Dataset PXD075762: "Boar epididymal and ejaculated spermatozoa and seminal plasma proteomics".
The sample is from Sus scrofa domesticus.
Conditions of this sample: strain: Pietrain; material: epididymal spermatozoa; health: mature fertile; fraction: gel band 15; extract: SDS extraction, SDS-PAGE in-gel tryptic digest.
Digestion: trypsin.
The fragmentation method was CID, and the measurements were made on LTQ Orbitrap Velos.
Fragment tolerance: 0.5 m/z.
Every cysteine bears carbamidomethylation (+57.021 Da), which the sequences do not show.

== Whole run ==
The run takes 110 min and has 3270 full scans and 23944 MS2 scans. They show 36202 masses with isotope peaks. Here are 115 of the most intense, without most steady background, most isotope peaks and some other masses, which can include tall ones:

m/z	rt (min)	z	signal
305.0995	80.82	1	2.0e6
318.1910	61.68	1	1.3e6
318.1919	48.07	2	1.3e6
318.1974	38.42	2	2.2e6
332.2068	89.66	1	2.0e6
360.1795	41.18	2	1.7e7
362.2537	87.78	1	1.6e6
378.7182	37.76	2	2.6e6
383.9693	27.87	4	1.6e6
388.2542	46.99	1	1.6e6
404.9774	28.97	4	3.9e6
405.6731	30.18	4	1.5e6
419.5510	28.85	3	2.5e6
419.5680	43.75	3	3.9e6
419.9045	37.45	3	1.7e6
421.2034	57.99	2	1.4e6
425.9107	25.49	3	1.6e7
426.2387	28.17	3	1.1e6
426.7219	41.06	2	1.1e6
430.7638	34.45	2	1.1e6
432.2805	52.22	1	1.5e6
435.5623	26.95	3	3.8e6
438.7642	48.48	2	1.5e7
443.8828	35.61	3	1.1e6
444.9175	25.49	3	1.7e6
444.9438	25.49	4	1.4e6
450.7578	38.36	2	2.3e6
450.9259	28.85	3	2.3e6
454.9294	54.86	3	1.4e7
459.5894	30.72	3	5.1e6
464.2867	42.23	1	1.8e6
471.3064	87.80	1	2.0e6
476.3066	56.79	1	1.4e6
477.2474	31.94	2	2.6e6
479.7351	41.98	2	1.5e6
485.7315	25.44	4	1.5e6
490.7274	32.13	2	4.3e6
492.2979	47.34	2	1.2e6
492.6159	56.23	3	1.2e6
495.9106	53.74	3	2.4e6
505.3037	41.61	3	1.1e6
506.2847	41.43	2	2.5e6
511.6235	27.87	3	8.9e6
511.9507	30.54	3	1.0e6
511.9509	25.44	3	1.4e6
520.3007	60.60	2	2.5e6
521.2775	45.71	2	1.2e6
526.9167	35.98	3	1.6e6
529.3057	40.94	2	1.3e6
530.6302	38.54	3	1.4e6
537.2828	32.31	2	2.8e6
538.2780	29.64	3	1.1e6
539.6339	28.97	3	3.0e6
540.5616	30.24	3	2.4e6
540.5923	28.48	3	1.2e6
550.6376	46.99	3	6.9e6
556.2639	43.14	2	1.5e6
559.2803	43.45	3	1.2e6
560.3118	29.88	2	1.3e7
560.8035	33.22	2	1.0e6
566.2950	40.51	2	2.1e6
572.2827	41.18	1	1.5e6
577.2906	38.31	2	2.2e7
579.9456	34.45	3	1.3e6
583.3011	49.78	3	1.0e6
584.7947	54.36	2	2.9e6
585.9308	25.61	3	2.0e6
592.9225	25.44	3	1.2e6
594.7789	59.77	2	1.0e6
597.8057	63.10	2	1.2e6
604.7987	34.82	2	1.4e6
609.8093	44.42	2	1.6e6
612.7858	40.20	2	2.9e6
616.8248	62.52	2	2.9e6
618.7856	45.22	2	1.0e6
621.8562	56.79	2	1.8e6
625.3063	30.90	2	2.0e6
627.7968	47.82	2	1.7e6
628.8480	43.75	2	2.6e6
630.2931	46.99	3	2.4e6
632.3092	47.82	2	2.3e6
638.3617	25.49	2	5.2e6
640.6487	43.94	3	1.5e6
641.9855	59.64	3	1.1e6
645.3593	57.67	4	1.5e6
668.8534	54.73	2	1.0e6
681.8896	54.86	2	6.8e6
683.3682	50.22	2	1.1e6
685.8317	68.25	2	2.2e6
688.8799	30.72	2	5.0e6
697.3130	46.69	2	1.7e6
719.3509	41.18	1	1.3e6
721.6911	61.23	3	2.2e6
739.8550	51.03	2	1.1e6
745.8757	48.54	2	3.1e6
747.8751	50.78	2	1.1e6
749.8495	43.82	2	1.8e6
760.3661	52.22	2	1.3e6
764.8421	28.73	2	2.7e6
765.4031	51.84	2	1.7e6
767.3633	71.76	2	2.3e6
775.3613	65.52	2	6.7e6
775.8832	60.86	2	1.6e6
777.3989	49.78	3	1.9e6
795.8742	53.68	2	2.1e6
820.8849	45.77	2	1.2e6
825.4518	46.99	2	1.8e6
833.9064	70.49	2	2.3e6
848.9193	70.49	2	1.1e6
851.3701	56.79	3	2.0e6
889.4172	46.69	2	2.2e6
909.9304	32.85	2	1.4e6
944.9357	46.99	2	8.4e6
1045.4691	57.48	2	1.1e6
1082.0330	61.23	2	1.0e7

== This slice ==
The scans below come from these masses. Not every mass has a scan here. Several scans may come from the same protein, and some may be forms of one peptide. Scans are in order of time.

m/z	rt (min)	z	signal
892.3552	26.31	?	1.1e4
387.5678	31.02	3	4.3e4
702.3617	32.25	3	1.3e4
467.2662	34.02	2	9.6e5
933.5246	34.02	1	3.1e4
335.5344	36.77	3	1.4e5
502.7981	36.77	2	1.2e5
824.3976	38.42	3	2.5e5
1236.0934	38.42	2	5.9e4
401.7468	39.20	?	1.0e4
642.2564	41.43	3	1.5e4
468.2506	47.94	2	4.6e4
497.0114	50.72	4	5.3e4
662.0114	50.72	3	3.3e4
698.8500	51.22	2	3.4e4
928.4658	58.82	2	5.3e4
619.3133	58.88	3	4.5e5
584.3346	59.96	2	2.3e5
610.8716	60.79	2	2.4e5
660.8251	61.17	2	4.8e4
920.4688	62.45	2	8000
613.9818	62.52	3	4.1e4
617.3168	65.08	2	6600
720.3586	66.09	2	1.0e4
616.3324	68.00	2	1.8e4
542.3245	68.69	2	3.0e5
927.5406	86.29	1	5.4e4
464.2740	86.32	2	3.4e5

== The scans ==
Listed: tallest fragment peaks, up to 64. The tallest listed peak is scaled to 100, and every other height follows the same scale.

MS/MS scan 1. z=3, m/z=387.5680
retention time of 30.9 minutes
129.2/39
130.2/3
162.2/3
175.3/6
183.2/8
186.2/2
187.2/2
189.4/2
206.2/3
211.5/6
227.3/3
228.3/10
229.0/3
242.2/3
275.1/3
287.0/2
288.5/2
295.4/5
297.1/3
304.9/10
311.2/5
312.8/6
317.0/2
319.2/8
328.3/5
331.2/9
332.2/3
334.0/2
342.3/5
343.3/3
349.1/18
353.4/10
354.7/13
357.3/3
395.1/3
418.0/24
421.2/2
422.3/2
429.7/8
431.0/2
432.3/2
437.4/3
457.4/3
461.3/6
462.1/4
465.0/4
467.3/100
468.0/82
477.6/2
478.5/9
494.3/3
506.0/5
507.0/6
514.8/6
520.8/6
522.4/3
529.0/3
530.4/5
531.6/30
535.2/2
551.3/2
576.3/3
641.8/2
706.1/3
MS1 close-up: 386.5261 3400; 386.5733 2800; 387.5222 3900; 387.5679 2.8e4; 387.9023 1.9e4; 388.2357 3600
Possible identities:
1) VKVENLFRR (almost certain, 99%)
Source protein: Polycystin family receptor for egg jelly (A0A8D0Z542)
Peak annotations: 175.3: y1, 228.3: b2, 331.2: y2, 353.4: y5^2+, 354.7: y8^3+, 418.0: y6^2+, 467.3: y7^2+, 478.5: y3, 531.6: y8^2+

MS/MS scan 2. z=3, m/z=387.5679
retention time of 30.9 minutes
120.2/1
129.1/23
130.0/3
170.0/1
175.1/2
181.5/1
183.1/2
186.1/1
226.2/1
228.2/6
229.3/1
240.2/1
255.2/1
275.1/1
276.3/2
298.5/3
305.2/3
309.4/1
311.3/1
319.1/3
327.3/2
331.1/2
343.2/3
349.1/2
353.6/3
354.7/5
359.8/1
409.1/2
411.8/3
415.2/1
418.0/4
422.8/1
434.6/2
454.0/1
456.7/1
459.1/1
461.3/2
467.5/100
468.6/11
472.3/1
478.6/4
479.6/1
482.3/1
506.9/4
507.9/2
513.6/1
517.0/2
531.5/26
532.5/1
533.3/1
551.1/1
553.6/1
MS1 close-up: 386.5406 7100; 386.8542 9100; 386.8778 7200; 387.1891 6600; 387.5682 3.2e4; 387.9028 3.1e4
The same precursor as scan 1 and at about the same time. Recurring here: that scan's b2, y1, y6^2+, y7^2+ and y8^2+.
Possible identities:
1) VKVENLFRR (almost certain, 99%)
Source protein: Polycystin family receptor for egg jelly (A0A8D0Z542)
Peak annotations: 175.1: y1, 228.2: b2, 418.0: y6^2+, 467.5: y7^2+, 531.5: y8^2+

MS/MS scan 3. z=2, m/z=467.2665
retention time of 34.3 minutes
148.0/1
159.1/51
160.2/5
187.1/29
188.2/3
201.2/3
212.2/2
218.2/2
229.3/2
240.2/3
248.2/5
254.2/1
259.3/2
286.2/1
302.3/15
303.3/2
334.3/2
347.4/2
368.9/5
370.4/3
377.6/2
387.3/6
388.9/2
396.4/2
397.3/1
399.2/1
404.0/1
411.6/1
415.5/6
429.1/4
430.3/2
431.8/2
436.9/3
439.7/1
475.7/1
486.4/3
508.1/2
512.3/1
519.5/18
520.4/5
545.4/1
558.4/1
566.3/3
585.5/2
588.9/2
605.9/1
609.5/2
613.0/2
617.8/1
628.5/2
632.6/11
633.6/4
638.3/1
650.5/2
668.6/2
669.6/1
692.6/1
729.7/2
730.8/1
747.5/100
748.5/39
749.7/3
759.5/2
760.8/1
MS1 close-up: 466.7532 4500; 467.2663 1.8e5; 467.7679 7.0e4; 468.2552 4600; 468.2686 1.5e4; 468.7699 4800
Possible identities:
1) SVDLATVTK (almost certain, 99%)
Source protein: Polycystin family receptor for egg jelly (A0A8D0Z542)
Peak annotations: 159.1: a2, 187.1: b2, 248.2: y2, 302.3: b3, 347.4: y3, 387.3: a4, 486.4: b5, 519.5: y5, 520.4: y5 isotope, 632.6: y6, 633.6: y6 isotope, 747.5: y7, 748.5: y7 isotope, 759.5: a8

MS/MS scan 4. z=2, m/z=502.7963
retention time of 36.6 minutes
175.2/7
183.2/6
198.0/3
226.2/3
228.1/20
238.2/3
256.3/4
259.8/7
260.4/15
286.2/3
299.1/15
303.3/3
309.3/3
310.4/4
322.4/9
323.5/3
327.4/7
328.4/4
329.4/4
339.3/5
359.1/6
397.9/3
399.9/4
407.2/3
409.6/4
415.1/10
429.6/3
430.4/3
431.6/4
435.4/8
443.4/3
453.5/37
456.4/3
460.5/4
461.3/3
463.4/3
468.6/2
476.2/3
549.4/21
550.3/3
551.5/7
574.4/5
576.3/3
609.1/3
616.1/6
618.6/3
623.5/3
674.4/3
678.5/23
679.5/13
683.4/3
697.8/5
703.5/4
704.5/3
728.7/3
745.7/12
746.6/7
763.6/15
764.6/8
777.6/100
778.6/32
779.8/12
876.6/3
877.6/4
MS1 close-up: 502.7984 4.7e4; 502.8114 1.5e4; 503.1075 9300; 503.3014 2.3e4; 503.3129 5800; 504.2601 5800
Relative to scan 2, the neutral mass is about 156.10 Da lighter. The peaks in common include scan 2's b2 and y1. Shifted by that mass, divided by the ion's charge: that scan's y8^2+ to 453.5 (y7^2+ here).
Possible identities:
1) VKVENLFR (almost certain, 99%)
Source protein: Polycystin family receptor for egg jelly (A0A8D0Z542)
Peak annotations: 175.2: y1, 228.1: b2, 309.3: b3-18, 310.4: b3-17, 322.4: y2, 327.4: b3, 435.4: y3, 453.5: y7^2+, 456.4: b4, 549.4: y4, 550.3: y4 isotope, 678.5: y5, 679.5: y5 isotope, 683.4: b6, 777.6: y6, 778.6: y6 isotope

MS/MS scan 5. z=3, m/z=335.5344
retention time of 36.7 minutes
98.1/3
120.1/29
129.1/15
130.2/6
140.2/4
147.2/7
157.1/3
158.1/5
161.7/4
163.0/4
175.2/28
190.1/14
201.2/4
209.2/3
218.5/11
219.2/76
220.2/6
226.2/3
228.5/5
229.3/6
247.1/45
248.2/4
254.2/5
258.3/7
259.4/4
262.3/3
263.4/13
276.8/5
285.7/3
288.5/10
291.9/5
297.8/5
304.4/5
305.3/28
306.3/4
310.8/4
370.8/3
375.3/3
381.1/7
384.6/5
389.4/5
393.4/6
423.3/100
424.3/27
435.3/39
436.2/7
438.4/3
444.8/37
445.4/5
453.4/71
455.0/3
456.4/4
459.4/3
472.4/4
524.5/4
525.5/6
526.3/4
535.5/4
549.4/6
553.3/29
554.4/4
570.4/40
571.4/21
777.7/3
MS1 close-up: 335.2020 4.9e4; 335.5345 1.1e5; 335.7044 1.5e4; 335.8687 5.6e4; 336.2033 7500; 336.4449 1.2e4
Same neutral mass as scan 4, in a different charge state and at about the same time. Recurring here: that scan's b4, y1, y3, y4 and y7^2+.
Possible identities:
1) VKVENLFR (almost certain, 99%)
Source protein: Polycystin family receptor for egg jelly (A0A8D0Z542)
Peak annotations: 120.1: immonium F, 175.2: y1, 218.5: y3^2+, 305.3: y2-17, 389.4: y6^2+, 435.3: y3, 436.2: y3 isotope, 453.4: y7^2+, 456.4: b4, 549.4: y4, 553.3: b5-17, 554.4: b5-17 isotope, 570.4: b5

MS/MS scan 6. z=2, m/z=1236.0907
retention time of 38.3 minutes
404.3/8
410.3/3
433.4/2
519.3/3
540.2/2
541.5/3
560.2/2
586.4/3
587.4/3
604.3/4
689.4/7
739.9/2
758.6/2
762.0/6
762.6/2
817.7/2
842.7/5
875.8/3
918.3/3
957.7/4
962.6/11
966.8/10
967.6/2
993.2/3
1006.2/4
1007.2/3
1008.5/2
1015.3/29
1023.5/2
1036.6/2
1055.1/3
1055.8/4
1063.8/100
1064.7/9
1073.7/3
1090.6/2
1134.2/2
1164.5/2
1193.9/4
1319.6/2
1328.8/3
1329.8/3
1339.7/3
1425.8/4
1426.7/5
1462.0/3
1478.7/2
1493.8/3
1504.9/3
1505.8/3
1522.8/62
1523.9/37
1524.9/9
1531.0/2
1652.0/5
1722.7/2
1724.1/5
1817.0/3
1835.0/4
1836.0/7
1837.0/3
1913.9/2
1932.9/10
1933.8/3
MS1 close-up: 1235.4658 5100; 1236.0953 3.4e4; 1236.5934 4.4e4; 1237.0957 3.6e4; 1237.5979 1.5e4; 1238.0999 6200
Possible identities:
1) [Acetyl]-SSEPPPPSQPPTHQSSVGLDTQR (almost certain, 99%)
Source protein: Calcium regulated heat stable protein 1 (CARHSP1, A0A8D1TKH8)
Peak annotations: 404.3: y3, 519.3: y4, 540.2: b5, 689.4: y6, 762.0: y14^2+, 962.6: y9, 966.8: y18^2+, 1015.3: y19^2+, 1063.8: y20^2+, 1090.6: y10, 1328.8: y12, 1329.8: y12 isotope, 1425.8: y13, 1504.9: y14-18, 1505.8: y14-17, 1522.8: y14, 1523.9: y14 isotope, 1817.0: y17-18, 1835.0: y17

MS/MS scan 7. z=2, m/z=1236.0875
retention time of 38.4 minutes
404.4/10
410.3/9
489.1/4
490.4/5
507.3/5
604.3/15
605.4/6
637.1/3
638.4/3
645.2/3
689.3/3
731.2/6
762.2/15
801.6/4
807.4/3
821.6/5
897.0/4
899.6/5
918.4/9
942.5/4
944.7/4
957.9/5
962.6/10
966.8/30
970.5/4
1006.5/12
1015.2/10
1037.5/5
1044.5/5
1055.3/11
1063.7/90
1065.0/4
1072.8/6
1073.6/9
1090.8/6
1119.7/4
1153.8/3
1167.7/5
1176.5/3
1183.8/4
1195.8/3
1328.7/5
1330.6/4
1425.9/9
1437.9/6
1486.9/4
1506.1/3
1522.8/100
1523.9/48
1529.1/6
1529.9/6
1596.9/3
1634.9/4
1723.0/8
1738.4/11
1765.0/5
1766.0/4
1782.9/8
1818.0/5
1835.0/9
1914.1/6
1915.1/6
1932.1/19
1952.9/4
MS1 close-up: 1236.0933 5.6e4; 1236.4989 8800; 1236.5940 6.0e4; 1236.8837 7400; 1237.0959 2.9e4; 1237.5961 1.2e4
Same precursor as scan 6 and at about the same time. The peaks in common include scan 6's y12, y13, y14, y14^2+, y17, y18^2+, y19^2+ and y20^2+.
Possible identities:
1) [Acetyl]-SSEPPPPSQPPTHQSSVGLDTQR (almost certain, 99%)
Source protein: Calcium regulated heat stable protein 1 (CARHSP1, A0A8D1TKH8)
Peak annotations: 404.4: y3, 689.3: y6, 762.2: y14^2+, 821.6: b8, 918.4: y17^2+, 944.7: y9-18, 962.6: y9, 966.8: y18^2+, 1015.2: y19^2+, 1063.7: y20^2+, 1073.6: y10-17, 1090.8: y10, 1328.7: y12, 1425.9: y13, 1522.8: y14, 1523.9: y14 isotope, 1596.9: b15, 1765.0: b17-18, 1782.9: b17, 1818.0: y17-17, 1835.0: y17, 1914.1: y18-18, 1932.1: y18, 1952.9: b19

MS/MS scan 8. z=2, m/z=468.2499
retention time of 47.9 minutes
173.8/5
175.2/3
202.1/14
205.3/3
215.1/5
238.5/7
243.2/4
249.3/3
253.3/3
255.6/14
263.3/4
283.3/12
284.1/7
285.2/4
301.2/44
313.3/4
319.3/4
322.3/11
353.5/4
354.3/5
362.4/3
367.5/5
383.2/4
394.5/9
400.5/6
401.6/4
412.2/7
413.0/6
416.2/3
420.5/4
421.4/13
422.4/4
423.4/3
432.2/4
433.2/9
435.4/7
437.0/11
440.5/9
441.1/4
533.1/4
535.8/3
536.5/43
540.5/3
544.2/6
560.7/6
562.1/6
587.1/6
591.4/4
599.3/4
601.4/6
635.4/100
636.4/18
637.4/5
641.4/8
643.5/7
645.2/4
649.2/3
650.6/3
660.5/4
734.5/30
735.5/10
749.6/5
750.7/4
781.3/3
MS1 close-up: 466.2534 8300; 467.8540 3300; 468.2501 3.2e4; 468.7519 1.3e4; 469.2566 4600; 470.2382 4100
Possible identities:
1) NSVVDVFR (almost certain, 99%)
Source protein: Spermatogenesis associated 17 (SPATA17, A0A8D0ZZX0)
Peak annotations: 175.2: y1, 202.1: b2, 283.3: b3-18, 301.2: b3, 322.3: y2, 400.5: b4, 421.4: y3, 422.4: y3 isotope, 536.5: y4, 635.4: y5, 636.4: y5 isotope, 734.5: y6, 735.5: y6 isotope

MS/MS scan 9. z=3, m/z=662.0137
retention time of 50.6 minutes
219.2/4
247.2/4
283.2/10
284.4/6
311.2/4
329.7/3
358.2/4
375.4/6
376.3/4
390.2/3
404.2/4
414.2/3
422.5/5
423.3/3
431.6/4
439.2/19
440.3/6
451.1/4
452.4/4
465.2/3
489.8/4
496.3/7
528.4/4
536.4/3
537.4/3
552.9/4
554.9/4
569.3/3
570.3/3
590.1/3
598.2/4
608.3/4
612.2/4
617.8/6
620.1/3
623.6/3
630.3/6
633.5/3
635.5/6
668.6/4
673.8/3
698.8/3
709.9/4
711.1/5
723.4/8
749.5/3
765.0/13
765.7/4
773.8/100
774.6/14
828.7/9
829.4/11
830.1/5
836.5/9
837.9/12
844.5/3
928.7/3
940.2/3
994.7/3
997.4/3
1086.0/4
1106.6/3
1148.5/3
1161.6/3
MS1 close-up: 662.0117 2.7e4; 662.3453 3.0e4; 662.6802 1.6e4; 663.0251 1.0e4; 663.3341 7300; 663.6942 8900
Possible identities:
1) M[Oxidation]YQPLTEDEIGLFKRK (almost certain, 99%)
Source protein: Polycystin family receptor for egg jelly (A0A8D0Z542)
Peak annotations: 283.2: a2, 311.2: b2, 439.2: b3, 440.3: b3 isotope, 536.4: b4, 617.8: y10^2+, 668.6: y11^2+, 773.8: y13^2+, 828.7: y14-18^2+, 837.9: y14^2+

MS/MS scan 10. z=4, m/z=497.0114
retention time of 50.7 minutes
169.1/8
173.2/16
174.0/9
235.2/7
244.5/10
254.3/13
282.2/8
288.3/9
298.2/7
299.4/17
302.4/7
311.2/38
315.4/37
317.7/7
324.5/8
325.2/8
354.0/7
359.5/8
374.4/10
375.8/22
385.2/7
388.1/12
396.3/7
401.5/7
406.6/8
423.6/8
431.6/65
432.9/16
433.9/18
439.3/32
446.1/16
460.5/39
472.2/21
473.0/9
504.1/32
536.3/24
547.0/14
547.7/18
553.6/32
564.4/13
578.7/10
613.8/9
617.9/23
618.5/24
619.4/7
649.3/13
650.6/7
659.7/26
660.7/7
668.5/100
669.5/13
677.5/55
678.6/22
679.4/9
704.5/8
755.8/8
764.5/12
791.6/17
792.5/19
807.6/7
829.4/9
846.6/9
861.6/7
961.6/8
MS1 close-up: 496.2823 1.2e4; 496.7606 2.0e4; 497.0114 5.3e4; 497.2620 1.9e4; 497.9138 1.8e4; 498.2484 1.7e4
Possible identities:
1) M[Oxidation]YQPLTEDEIGLFKRK with an M+1 precursor (almost certain, 98%)
Source protein: Polycystin family receptor for egg jelly (A0A8D0Z542)
Peak annotations: 311.2: b2, 431.6: y3 or y7^2+, 439.3: b3, 536.3: b4, 553.6: y9^2+, 578.7: y4, 617.9: y10^2+, 649.3: b5, 668.5: y11^2+

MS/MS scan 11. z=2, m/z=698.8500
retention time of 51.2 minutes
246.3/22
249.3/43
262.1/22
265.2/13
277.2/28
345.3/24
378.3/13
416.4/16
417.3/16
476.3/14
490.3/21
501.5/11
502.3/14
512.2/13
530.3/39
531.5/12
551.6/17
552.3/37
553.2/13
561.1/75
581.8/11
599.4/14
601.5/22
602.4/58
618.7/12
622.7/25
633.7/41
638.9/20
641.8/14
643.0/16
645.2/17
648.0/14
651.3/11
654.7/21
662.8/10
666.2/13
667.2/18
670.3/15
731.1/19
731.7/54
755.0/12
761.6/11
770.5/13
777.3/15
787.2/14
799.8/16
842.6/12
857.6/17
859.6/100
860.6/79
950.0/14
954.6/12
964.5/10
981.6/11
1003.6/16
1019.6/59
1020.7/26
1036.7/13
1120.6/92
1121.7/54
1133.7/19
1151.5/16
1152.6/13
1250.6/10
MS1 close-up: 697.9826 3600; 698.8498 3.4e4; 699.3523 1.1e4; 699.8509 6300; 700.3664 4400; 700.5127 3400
Possible identities:
1) LYTCQEWAVVK (almost certain, 99%)
Source protein: IQ motif containing F6 (IQCF6, A0A5G2RI80)
Peak annotations: 246.3: y2, 249.3: a2, 277.2: b2, 345.3: y3, 378.3: b3, 416.4: y4, 561.1: y9^2+, 602.4: y5, 731.7: y6, 859.6: y7, 964.5: b7-17, 981.6: b7, 1019.6: y8, 1020.7: y8 isotope, 1120.6: y9, 1121.7: y9 isotope, 1151.5: b9, 1152.6: b9 isotope, 1250.6: b10

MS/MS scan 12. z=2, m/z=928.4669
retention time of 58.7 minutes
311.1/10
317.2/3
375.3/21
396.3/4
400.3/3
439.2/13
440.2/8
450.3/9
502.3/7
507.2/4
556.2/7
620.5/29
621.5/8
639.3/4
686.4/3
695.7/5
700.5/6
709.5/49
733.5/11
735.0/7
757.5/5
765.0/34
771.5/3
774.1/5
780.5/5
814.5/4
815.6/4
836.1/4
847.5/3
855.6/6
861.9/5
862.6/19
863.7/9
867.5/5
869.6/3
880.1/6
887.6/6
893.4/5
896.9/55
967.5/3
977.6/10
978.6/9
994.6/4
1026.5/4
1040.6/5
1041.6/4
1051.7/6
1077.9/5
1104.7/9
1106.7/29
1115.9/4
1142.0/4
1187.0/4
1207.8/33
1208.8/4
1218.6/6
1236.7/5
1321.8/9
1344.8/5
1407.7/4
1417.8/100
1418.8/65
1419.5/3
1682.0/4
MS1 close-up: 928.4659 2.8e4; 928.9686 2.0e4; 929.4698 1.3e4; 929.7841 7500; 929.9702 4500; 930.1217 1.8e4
Against scan 9, the neutral mass is about 128.10 Da lighter. Recurring here: that scan's b2 and b3. Shifted by that mass, divided by the ion's charge: that scan's y13^2+ to 709.5 (y12^2+ here).
Possible identities:
1) M[Oxidation]YQPLTEDEIGLFKR (almost certain, 99%)
Source protein: Polycystin family receptor for egg jelly (A0A8D0Z542)
Peak annotations: 311.1: b2, 439.2: b3, 450.3: y3, 620.5: y5, 709.5: y12^2+, 733.5: y6, 862.6: y7, 863.7: y7 isotope, 977.6: y8, 994.6: b8, 1106.7: y9, 1207.8: y10, 1208.8: y10 isotope, 1218.6: b10-18, 1236.7: b10, 1417.8: y12, 1418.8: y12 isotope, 1682.0: b14

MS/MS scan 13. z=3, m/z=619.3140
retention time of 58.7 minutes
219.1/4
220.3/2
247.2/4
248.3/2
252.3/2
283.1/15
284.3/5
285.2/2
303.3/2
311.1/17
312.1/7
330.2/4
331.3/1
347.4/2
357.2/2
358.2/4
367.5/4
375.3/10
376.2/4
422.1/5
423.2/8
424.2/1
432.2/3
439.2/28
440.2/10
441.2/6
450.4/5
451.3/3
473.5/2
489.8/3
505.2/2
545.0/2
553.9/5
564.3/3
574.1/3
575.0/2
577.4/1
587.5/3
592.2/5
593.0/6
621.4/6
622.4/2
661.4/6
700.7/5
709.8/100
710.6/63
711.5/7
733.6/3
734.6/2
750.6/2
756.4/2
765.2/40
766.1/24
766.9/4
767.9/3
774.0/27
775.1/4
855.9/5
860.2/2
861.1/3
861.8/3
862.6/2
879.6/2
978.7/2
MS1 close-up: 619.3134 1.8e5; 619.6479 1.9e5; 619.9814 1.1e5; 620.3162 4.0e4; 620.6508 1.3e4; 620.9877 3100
The same neutral mass as scan 12, in a different charge state and at about the same time. The peaks in common include scan 12's b2, b3, y3, y6 and y12^2+.
Possible identities:
1) M[Oxidation]YQPLTEDEIGLFKR (almost certain, 99%)
Source protein: Polycystin family receptor for egg jelly (A0A8D0Z542)
Peak annotations: 283.1: a2, 311.1: b2, 439.2: b3, 440.2: b3 isotope, 450.4: y3, 709.8: y12^2+, 733.6: y6

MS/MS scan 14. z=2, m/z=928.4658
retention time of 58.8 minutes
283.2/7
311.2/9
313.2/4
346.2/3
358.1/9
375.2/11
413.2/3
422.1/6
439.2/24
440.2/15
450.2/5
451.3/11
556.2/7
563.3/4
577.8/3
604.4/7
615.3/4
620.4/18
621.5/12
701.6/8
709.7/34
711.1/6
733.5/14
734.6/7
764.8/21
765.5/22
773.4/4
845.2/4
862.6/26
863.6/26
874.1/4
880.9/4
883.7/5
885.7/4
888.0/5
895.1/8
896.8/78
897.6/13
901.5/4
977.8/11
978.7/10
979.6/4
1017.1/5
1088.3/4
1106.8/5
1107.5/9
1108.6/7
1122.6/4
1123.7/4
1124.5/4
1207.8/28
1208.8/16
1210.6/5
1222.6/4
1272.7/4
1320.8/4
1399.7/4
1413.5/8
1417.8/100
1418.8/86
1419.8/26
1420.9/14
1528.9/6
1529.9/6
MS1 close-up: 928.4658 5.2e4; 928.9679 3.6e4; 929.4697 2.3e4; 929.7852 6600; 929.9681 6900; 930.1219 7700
Same precursor as scan 12 and at about the same time. Recurring here: scan 12's y3, y5, y6, y7, y9, y10, y12 and y12^2+.
Possible identities:
1) M[Oxidation]YQPLTEDEIGLFKR (almost certain, 99%)
Source protein: Polycystin family receptor for egg jelly (A0A8D0Z542)
Peak annotations: 283.2: a2, 311.2: b2, 422.1: b3-17, 439.2: b3, 450.2: y3, 604.4: y10^2+, 620.4: y5, 709.7: y12^2+, 733.5: y6, 734.6: y6 isotope, 773.4: y13^2+, 862.6: y7, 1106.8: y9, 1123.7: b9, 1124.5: b9 isotope, 1207.8: y10, 1208.8: y10 isotope, 1320.8: y11, 1417.8: y12, 1418.8: y12 isotope, 1528.9: y13-17, 1529.9: y13-17 isotope

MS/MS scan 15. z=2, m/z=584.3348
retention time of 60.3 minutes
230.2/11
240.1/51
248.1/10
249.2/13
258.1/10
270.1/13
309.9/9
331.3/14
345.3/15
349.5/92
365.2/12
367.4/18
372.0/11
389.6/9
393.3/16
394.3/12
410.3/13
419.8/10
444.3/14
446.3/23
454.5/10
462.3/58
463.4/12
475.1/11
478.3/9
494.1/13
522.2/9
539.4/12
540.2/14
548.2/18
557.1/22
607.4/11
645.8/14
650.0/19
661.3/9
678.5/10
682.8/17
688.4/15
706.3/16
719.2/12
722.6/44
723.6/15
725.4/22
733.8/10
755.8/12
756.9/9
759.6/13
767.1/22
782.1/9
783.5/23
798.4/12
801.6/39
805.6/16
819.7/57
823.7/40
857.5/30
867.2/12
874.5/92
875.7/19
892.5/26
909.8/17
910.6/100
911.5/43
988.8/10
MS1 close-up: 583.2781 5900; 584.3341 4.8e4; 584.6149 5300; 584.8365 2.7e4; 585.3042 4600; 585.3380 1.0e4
Possible identities:
1) GSISTFLLTTK (almost certain, 99%)
Source protein: Polycystin family receptor for egg jelly (A0A8D0Z542)
Peak annotations: 230.2: a3 or y2-18, 248.1: y2, 258.1: b3, 345.3: b4, 349.5: y3, 446.3: b5, 462.3: y4, 463.4: y4 isotope, 688.4: b7-18, 706.3: b7, 722.6: y6, 723.6: y6 isotope, 801.6: b8-18, 819.7: b8, 823.7: y7, 910.6: y8, 911.5: y8 isotope

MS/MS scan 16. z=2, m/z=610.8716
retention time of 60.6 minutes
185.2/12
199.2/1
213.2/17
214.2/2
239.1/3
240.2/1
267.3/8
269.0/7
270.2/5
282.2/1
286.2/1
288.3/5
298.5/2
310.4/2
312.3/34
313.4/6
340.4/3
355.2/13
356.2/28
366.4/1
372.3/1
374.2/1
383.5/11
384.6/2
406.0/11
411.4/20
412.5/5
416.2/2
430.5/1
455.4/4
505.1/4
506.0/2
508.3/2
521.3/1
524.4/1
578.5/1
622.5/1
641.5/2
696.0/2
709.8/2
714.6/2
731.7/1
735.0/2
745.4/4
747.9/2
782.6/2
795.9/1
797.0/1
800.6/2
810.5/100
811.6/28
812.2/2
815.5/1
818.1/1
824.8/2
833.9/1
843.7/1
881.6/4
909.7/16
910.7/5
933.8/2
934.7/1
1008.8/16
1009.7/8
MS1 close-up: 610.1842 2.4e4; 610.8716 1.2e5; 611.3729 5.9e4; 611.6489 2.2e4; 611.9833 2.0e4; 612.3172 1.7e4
Possible identities:
1) VIVVPNPVDLR (almost certain, 99%)
Source protein: Polycystin family receptor for egg jelly (A0A8D0Z542)
Peak annotations: 185.2: a2, 213.2: b2, 288.3: y2, 312.3: b3, 383.5: a4, 406.0: y7^2+, 411.4: b4, 412.5: b4 isotope, 455.4: y8^2+, 505.1: y9^2+, 810.5: y7, 811.6: y7 isotope, 909.7: y8, 910.7: y8 isotope, 1008.8: y9, 1009.7: y9 isotope

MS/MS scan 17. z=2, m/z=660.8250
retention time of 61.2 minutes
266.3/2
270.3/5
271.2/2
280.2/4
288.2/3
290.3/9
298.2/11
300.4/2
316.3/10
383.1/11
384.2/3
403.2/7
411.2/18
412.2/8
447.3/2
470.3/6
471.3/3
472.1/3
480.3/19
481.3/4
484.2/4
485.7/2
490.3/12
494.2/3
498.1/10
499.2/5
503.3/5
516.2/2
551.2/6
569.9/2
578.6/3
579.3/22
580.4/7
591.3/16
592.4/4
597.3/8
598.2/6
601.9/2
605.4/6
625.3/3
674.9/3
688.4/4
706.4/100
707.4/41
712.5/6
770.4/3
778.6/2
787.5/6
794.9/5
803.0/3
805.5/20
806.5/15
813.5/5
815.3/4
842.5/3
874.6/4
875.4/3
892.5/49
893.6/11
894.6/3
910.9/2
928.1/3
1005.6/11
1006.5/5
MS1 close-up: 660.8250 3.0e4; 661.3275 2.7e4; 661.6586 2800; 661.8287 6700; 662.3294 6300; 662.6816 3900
Possible identities:
1) EWLSVDTSLDR (almost certain, 99%)
Source protein: Polycystin family receptor for egg jelly (A0A8D0Z542)
Peak annotations: 288.2: a2, 290.3: y2, 298.2: b2-18, 316.3: b2, 411.2: b3-18, 490.3: y4, 591.3: y5, 592.4: y5 isotope, 597.3: b5-18, 688.4: y6-18, 706.4: y6, 707.4: y6 isotope, 787.5: y7-18, 805.5: y7, 813.5: b7-18, 874.6: y8-18, 892.5: y8, 893.6: y8 isotope, 1005.6: y9, 1006.5: y9 isotope

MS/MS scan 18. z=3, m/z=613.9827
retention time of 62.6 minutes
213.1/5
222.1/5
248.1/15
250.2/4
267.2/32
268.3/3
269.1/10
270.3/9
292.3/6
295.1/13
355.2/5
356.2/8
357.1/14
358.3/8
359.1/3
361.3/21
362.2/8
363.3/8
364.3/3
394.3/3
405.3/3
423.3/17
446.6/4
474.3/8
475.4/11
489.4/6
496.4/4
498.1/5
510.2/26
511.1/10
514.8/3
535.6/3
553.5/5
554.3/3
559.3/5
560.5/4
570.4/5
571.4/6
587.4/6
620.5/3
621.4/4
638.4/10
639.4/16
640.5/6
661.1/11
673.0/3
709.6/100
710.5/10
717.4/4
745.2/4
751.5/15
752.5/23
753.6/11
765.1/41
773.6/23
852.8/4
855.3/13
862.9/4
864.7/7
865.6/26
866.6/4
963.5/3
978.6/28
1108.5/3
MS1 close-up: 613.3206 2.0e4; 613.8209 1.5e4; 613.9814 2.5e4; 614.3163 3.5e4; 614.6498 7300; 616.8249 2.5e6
Relative to scan 14, the neutral mass is about 15.99 Da lighter. Recurring here: scan 14's y5, y12^2+ and y13^2+. Moved by the same mass: that scan's b2 to 295.1, b3 to 423.3.
Possible identities:
1) MYQPLTEDEIGLFKR (almost certain, 99%)
Source protein: Polycystin family receptor for egg jelly (A0A8D0Z542)
Peak annotations: 267.2: a2, 295.1: b2, 423.3: b3, 489.4: y8^2+, 620.5: y5, 639.4: b11^2+, 661.1: y11^2+, 709.6: y12^2+, 717.4: b6-17, 773.6: y13^2+, 855.3: y14^2+, 978.6: b8

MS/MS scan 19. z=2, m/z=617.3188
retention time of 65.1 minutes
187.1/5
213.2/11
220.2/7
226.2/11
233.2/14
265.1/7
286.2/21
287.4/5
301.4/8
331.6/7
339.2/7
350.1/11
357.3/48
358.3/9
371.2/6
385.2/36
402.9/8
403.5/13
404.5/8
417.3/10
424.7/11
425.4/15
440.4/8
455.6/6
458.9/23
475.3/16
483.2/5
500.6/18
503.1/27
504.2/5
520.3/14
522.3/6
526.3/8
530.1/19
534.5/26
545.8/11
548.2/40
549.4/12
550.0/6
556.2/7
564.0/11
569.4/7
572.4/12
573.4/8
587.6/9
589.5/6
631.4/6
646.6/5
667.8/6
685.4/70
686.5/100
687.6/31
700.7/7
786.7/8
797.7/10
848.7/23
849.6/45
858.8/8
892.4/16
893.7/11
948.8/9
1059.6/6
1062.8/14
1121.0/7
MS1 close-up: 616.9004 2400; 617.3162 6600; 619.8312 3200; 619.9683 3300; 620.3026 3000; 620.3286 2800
Possible identities:
1) LGDVYPWLN[Deamidated]R (highly likely, 95%)
Source protein: Polycystin family receptor for egg jelly (A0A8D0Z542)
Peak annotations: 286.2: b3, 357.3: a4, 385.2: b4, 403.5: y3, 425.4: y6^2+, 548.2: b5, 549.4: b5 isotope, 572.4: y4-17, 589.5: y4, 686.5: y5, 687.6: y5 isotope, 849.6: y6, 948.8: y7, 1059.6: b9

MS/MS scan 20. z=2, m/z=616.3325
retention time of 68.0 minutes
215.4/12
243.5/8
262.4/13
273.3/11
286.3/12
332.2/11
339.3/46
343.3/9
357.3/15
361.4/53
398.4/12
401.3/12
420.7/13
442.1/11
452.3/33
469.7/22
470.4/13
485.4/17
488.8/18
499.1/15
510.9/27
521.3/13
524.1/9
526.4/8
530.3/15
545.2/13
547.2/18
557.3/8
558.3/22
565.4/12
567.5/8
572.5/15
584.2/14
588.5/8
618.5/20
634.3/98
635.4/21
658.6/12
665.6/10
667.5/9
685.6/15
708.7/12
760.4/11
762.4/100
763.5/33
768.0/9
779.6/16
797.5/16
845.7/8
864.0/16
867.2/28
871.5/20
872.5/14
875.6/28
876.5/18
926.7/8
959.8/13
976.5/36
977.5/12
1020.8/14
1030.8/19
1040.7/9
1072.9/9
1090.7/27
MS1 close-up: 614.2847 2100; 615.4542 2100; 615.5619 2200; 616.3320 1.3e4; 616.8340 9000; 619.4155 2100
Possible identities:
1) AAITIQSWWR (almost certain, 99%)
Source protein: IQ motif containing F6 (IQCF6, A0A5G2RI80)
Peak annotations: 339.3: b4-18, 357.3: b4, 361.4: y2, 452.3: b5-18, 488.8: y7^2+, 530.3: y3-17, 547.2: y3, 634.3: y4, 635.4: y4 isotope, 667.5: b7-18, 762.4: y5, 763.5: y5 isotope, 871.5: b8, 872.5: b8 isotope, 875.6: y6, 876.5: y6 isotope, 976.5: y7, 977.5: y7 isotope

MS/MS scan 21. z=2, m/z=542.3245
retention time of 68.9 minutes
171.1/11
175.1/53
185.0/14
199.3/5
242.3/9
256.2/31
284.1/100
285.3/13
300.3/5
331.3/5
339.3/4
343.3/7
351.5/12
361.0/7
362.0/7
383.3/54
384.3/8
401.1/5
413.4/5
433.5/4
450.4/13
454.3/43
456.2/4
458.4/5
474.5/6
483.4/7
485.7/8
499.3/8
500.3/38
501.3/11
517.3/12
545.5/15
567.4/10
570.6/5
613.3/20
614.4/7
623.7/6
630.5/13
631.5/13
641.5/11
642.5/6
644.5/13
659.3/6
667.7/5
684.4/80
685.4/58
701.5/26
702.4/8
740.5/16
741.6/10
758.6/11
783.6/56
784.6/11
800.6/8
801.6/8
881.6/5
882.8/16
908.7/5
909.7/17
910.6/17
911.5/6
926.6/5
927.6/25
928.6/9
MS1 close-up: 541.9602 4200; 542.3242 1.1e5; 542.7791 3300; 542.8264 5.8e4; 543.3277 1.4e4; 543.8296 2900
Possible identities:
1) [Acetyl]-AAVVALWRR (almost certain, 99%)
Source protein: Mitochondrial pyruvate carrier (A0A8D0V056)
Peak annotations: 175.1: y1, 185.0: b2, 256.2: a3, 284.1: b3, 331.3: y2, 351.5: y5^2+, 383.3: b4, 384.3: b4 isotope, 450.4: y7^2+, 454.3: b5, 499.3: y3-18, 500.3: y3-17, 501.3: y3-17 isotope, 517.3: y3, 567.4: b6, 630.5: y4, 684.4: y5-17, 701.5: y5, 702.4: y5 isotope, 800.6: y6, 909.7: b8

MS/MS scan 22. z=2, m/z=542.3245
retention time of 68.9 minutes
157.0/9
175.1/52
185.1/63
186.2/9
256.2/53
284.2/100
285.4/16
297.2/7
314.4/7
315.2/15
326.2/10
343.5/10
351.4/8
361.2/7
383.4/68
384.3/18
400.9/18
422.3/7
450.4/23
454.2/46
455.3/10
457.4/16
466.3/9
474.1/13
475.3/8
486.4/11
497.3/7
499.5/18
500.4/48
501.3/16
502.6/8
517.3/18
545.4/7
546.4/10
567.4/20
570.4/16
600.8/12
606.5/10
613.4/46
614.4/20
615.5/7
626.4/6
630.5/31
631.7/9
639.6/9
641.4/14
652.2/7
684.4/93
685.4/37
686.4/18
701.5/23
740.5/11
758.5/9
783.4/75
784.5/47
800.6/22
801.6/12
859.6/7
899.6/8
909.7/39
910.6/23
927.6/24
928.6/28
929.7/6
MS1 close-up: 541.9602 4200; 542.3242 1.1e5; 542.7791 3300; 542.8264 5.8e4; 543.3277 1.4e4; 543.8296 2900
The same precursor as scan 21 and at about the same time. The peaks in common include that scan's b8, y1, y3, y4, y5, y5^2+, y6 and y7^2+.
Possible identities:
1) [Acetyl]-AAVVALWRR (almost certain, 99%)
Source protein: Mitochondrial pyruvate carrier (A0A8D0V056)
Peak annotations: 157.0: a2 or y1-18, 175.1: y1, 185.1: b2, 256.2: a3, 284.2: b3, 314.4: y2-17, 351.4: y5^2+, 383.4: b4, 384.3: b4 isotope, 400.9: y6^2+, 450.4: y7^2+, 454.2: b5, 455.3: b5 isotope, 517.3: y3, 567.4: b6, 630.5: y4, 701.5: y5, 800.6: y6, 801.6: y6 isotope, 899.6: y7, 909.7: b8, 910.6: b8 isotope

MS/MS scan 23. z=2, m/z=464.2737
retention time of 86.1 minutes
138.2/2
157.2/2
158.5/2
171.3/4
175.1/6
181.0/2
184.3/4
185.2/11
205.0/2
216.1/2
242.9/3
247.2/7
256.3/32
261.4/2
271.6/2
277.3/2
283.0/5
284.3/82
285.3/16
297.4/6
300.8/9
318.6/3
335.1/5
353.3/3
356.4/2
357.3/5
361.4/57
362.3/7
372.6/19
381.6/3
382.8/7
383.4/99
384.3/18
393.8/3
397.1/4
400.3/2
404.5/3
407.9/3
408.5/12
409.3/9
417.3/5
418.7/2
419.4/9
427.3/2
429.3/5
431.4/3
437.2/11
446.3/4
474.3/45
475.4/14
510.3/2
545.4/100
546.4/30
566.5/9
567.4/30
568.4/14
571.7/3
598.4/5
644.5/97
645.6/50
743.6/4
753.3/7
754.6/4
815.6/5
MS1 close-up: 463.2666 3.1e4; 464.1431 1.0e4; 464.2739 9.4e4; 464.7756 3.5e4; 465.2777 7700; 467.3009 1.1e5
Compared with scan 21, the neutral mass is about 156.10 Da lighter. The peaks in common include that scan's b2, b3, b4, b6 and y1. Shifted by that mass, divided by the ion's charge: scan 21's y3 to 361.4 (y2 here), y4 to 474.3 (y3 here), y5 to 545.4 (y4 here), y6 to 644.5 (y5 here), y7^2+ to 372.6 (y6^2+ here).
Possible identities:
1) [Acetyl]-AAVVALWR (almost certain, 99%)
Source protein: Mitochondrial pyruvate carrier (A0A8D0V056)
Peak annotations: 175.1: y1, 185.2: b2, 256.3: a3, 284.3: b3, 361.4: y2, 362.3: y2 isotope, 372.6: y6^2+, 383.4: b4, 384.3: b4 isotope, 474.3: y3, 475.4: y3 isotope, 545.4: y4, 546.4: y4 isotope, 567.4: b6, 568.4: b6 isotope, 644.5: y5, 645.6: y5 isotope, 743.6: y6

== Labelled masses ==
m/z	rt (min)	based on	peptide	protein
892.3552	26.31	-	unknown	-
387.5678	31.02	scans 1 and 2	VKVENLFRR	Polycystin family receptor for egg jelly (A0A8D0Z542)
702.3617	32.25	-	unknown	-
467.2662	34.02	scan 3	SVDLATVTK	Polycystin family receptor for egg jelly (A0A8D0Z542)
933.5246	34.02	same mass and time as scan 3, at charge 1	SVDLATVTK	Polycystin family receptor for egg jelly (A0A8D0Z542)
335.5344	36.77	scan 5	VKVENLFR	Polycystin family receptor for egg jelly (A0A8D0Z542)
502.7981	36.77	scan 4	VKVENLFR	Polycystin family receptor for egg jelly (A0A8D0Z542)
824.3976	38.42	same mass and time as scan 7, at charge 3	[Acetyl]-SSEPPPPSQPPTHQSSVGLDTQR	CARHSP1
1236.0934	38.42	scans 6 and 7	[Acetyl]-SSEPPPPSQPPTHQSSVGLDTQR	CARHSP1
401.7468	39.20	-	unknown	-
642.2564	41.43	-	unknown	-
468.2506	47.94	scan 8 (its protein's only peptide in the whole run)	NSVVDVFR	SPATA17 (rests on one peptide)
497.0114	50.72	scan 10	M[Oxidation]YQPLTEDEIGLFKRK with an M+1 precursor	Polycystin family receptor for egg jelly (A0A8D0Z542)
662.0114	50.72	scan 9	M[Oxidation]YQPLTEDEIGLFKRK	Polycystin family receptor for egg jelly (A0A8D0Z542)
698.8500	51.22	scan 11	LYTCQEWAVVK	IQCF6
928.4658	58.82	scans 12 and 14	M[Oxidation]YQPLTEDEIGLFKR	Polycystin family receptor for egg jelly (A0A8D0Z542)
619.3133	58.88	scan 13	M[Oxidation]YQPLTEDEIGLFKR	Polycystin family receptor for egg jelly (A0A8D0Z542)
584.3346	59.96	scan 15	GSISTFLLTTK	Polycystin family receptor for egg jelly (A0A8D0Z542)
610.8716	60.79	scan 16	VIVVPNPVDLR	Polycystin family receptor for egg jelly (A0A8D0Z542)
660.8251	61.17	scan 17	EWLSVDTSLDR	Polycystin family receptor for egg jelly (A0A8D0Z542)
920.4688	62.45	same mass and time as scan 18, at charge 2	MYQPLTEDEIGLFKR	Polycystin family receptor for egg jelly (A0A8D0Z542)
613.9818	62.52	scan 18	MYQPLTEDEIGLFKR	Polycystin family receptor for egg jelly (A0A8D0Z542)
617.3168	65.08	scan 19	LGDVYPWLN[Deamidated]R	Polycystin family receptor for egg jelly (A0A8D0Z542)
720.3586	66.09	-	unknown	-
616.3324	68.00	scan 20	AAITIQSWWR	IQCF6
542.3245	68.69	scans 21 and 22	[Acetyl]-AAVVALWRR	Mitochondrial pyruvate carrier (A0A8D0V056)
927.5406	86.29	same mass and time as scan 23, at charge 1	[Acetyl]-AAVVALWR	Mitochondrial pyruvate carrier (A0A8D0V056)
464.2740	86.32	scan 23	[Acetyl]-AAVVALWR	Mitochondrial pyruvate carrier (A0A8D0V056)

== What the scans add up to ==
- Scans 1, 2, 3, 4, 5, 9, 10, 12, 13, 14, 15, 16, 17, 18 and 19: 9 peptides of Polycystin family receptor for egg jelly (A0A8D0Z542). These scans cover residues 1164-1174, 1278-1288, 1315-1323, 1332-1342, 1688-1703 and 1751-1769 of its 2256 residues.
- Scans 11 and 20: 2 peptides of IQ motif containing F6 (IQCF6, A0A5G2RI80). These scans cover residues 28-37 and 77-87 of its 146 residues.
- Scans 21, 22 and 23: 2 peptides of Mitochondrial pyruvate carrier (A0A8D0V056). These scans cover residues 2-10 of its 158 residues.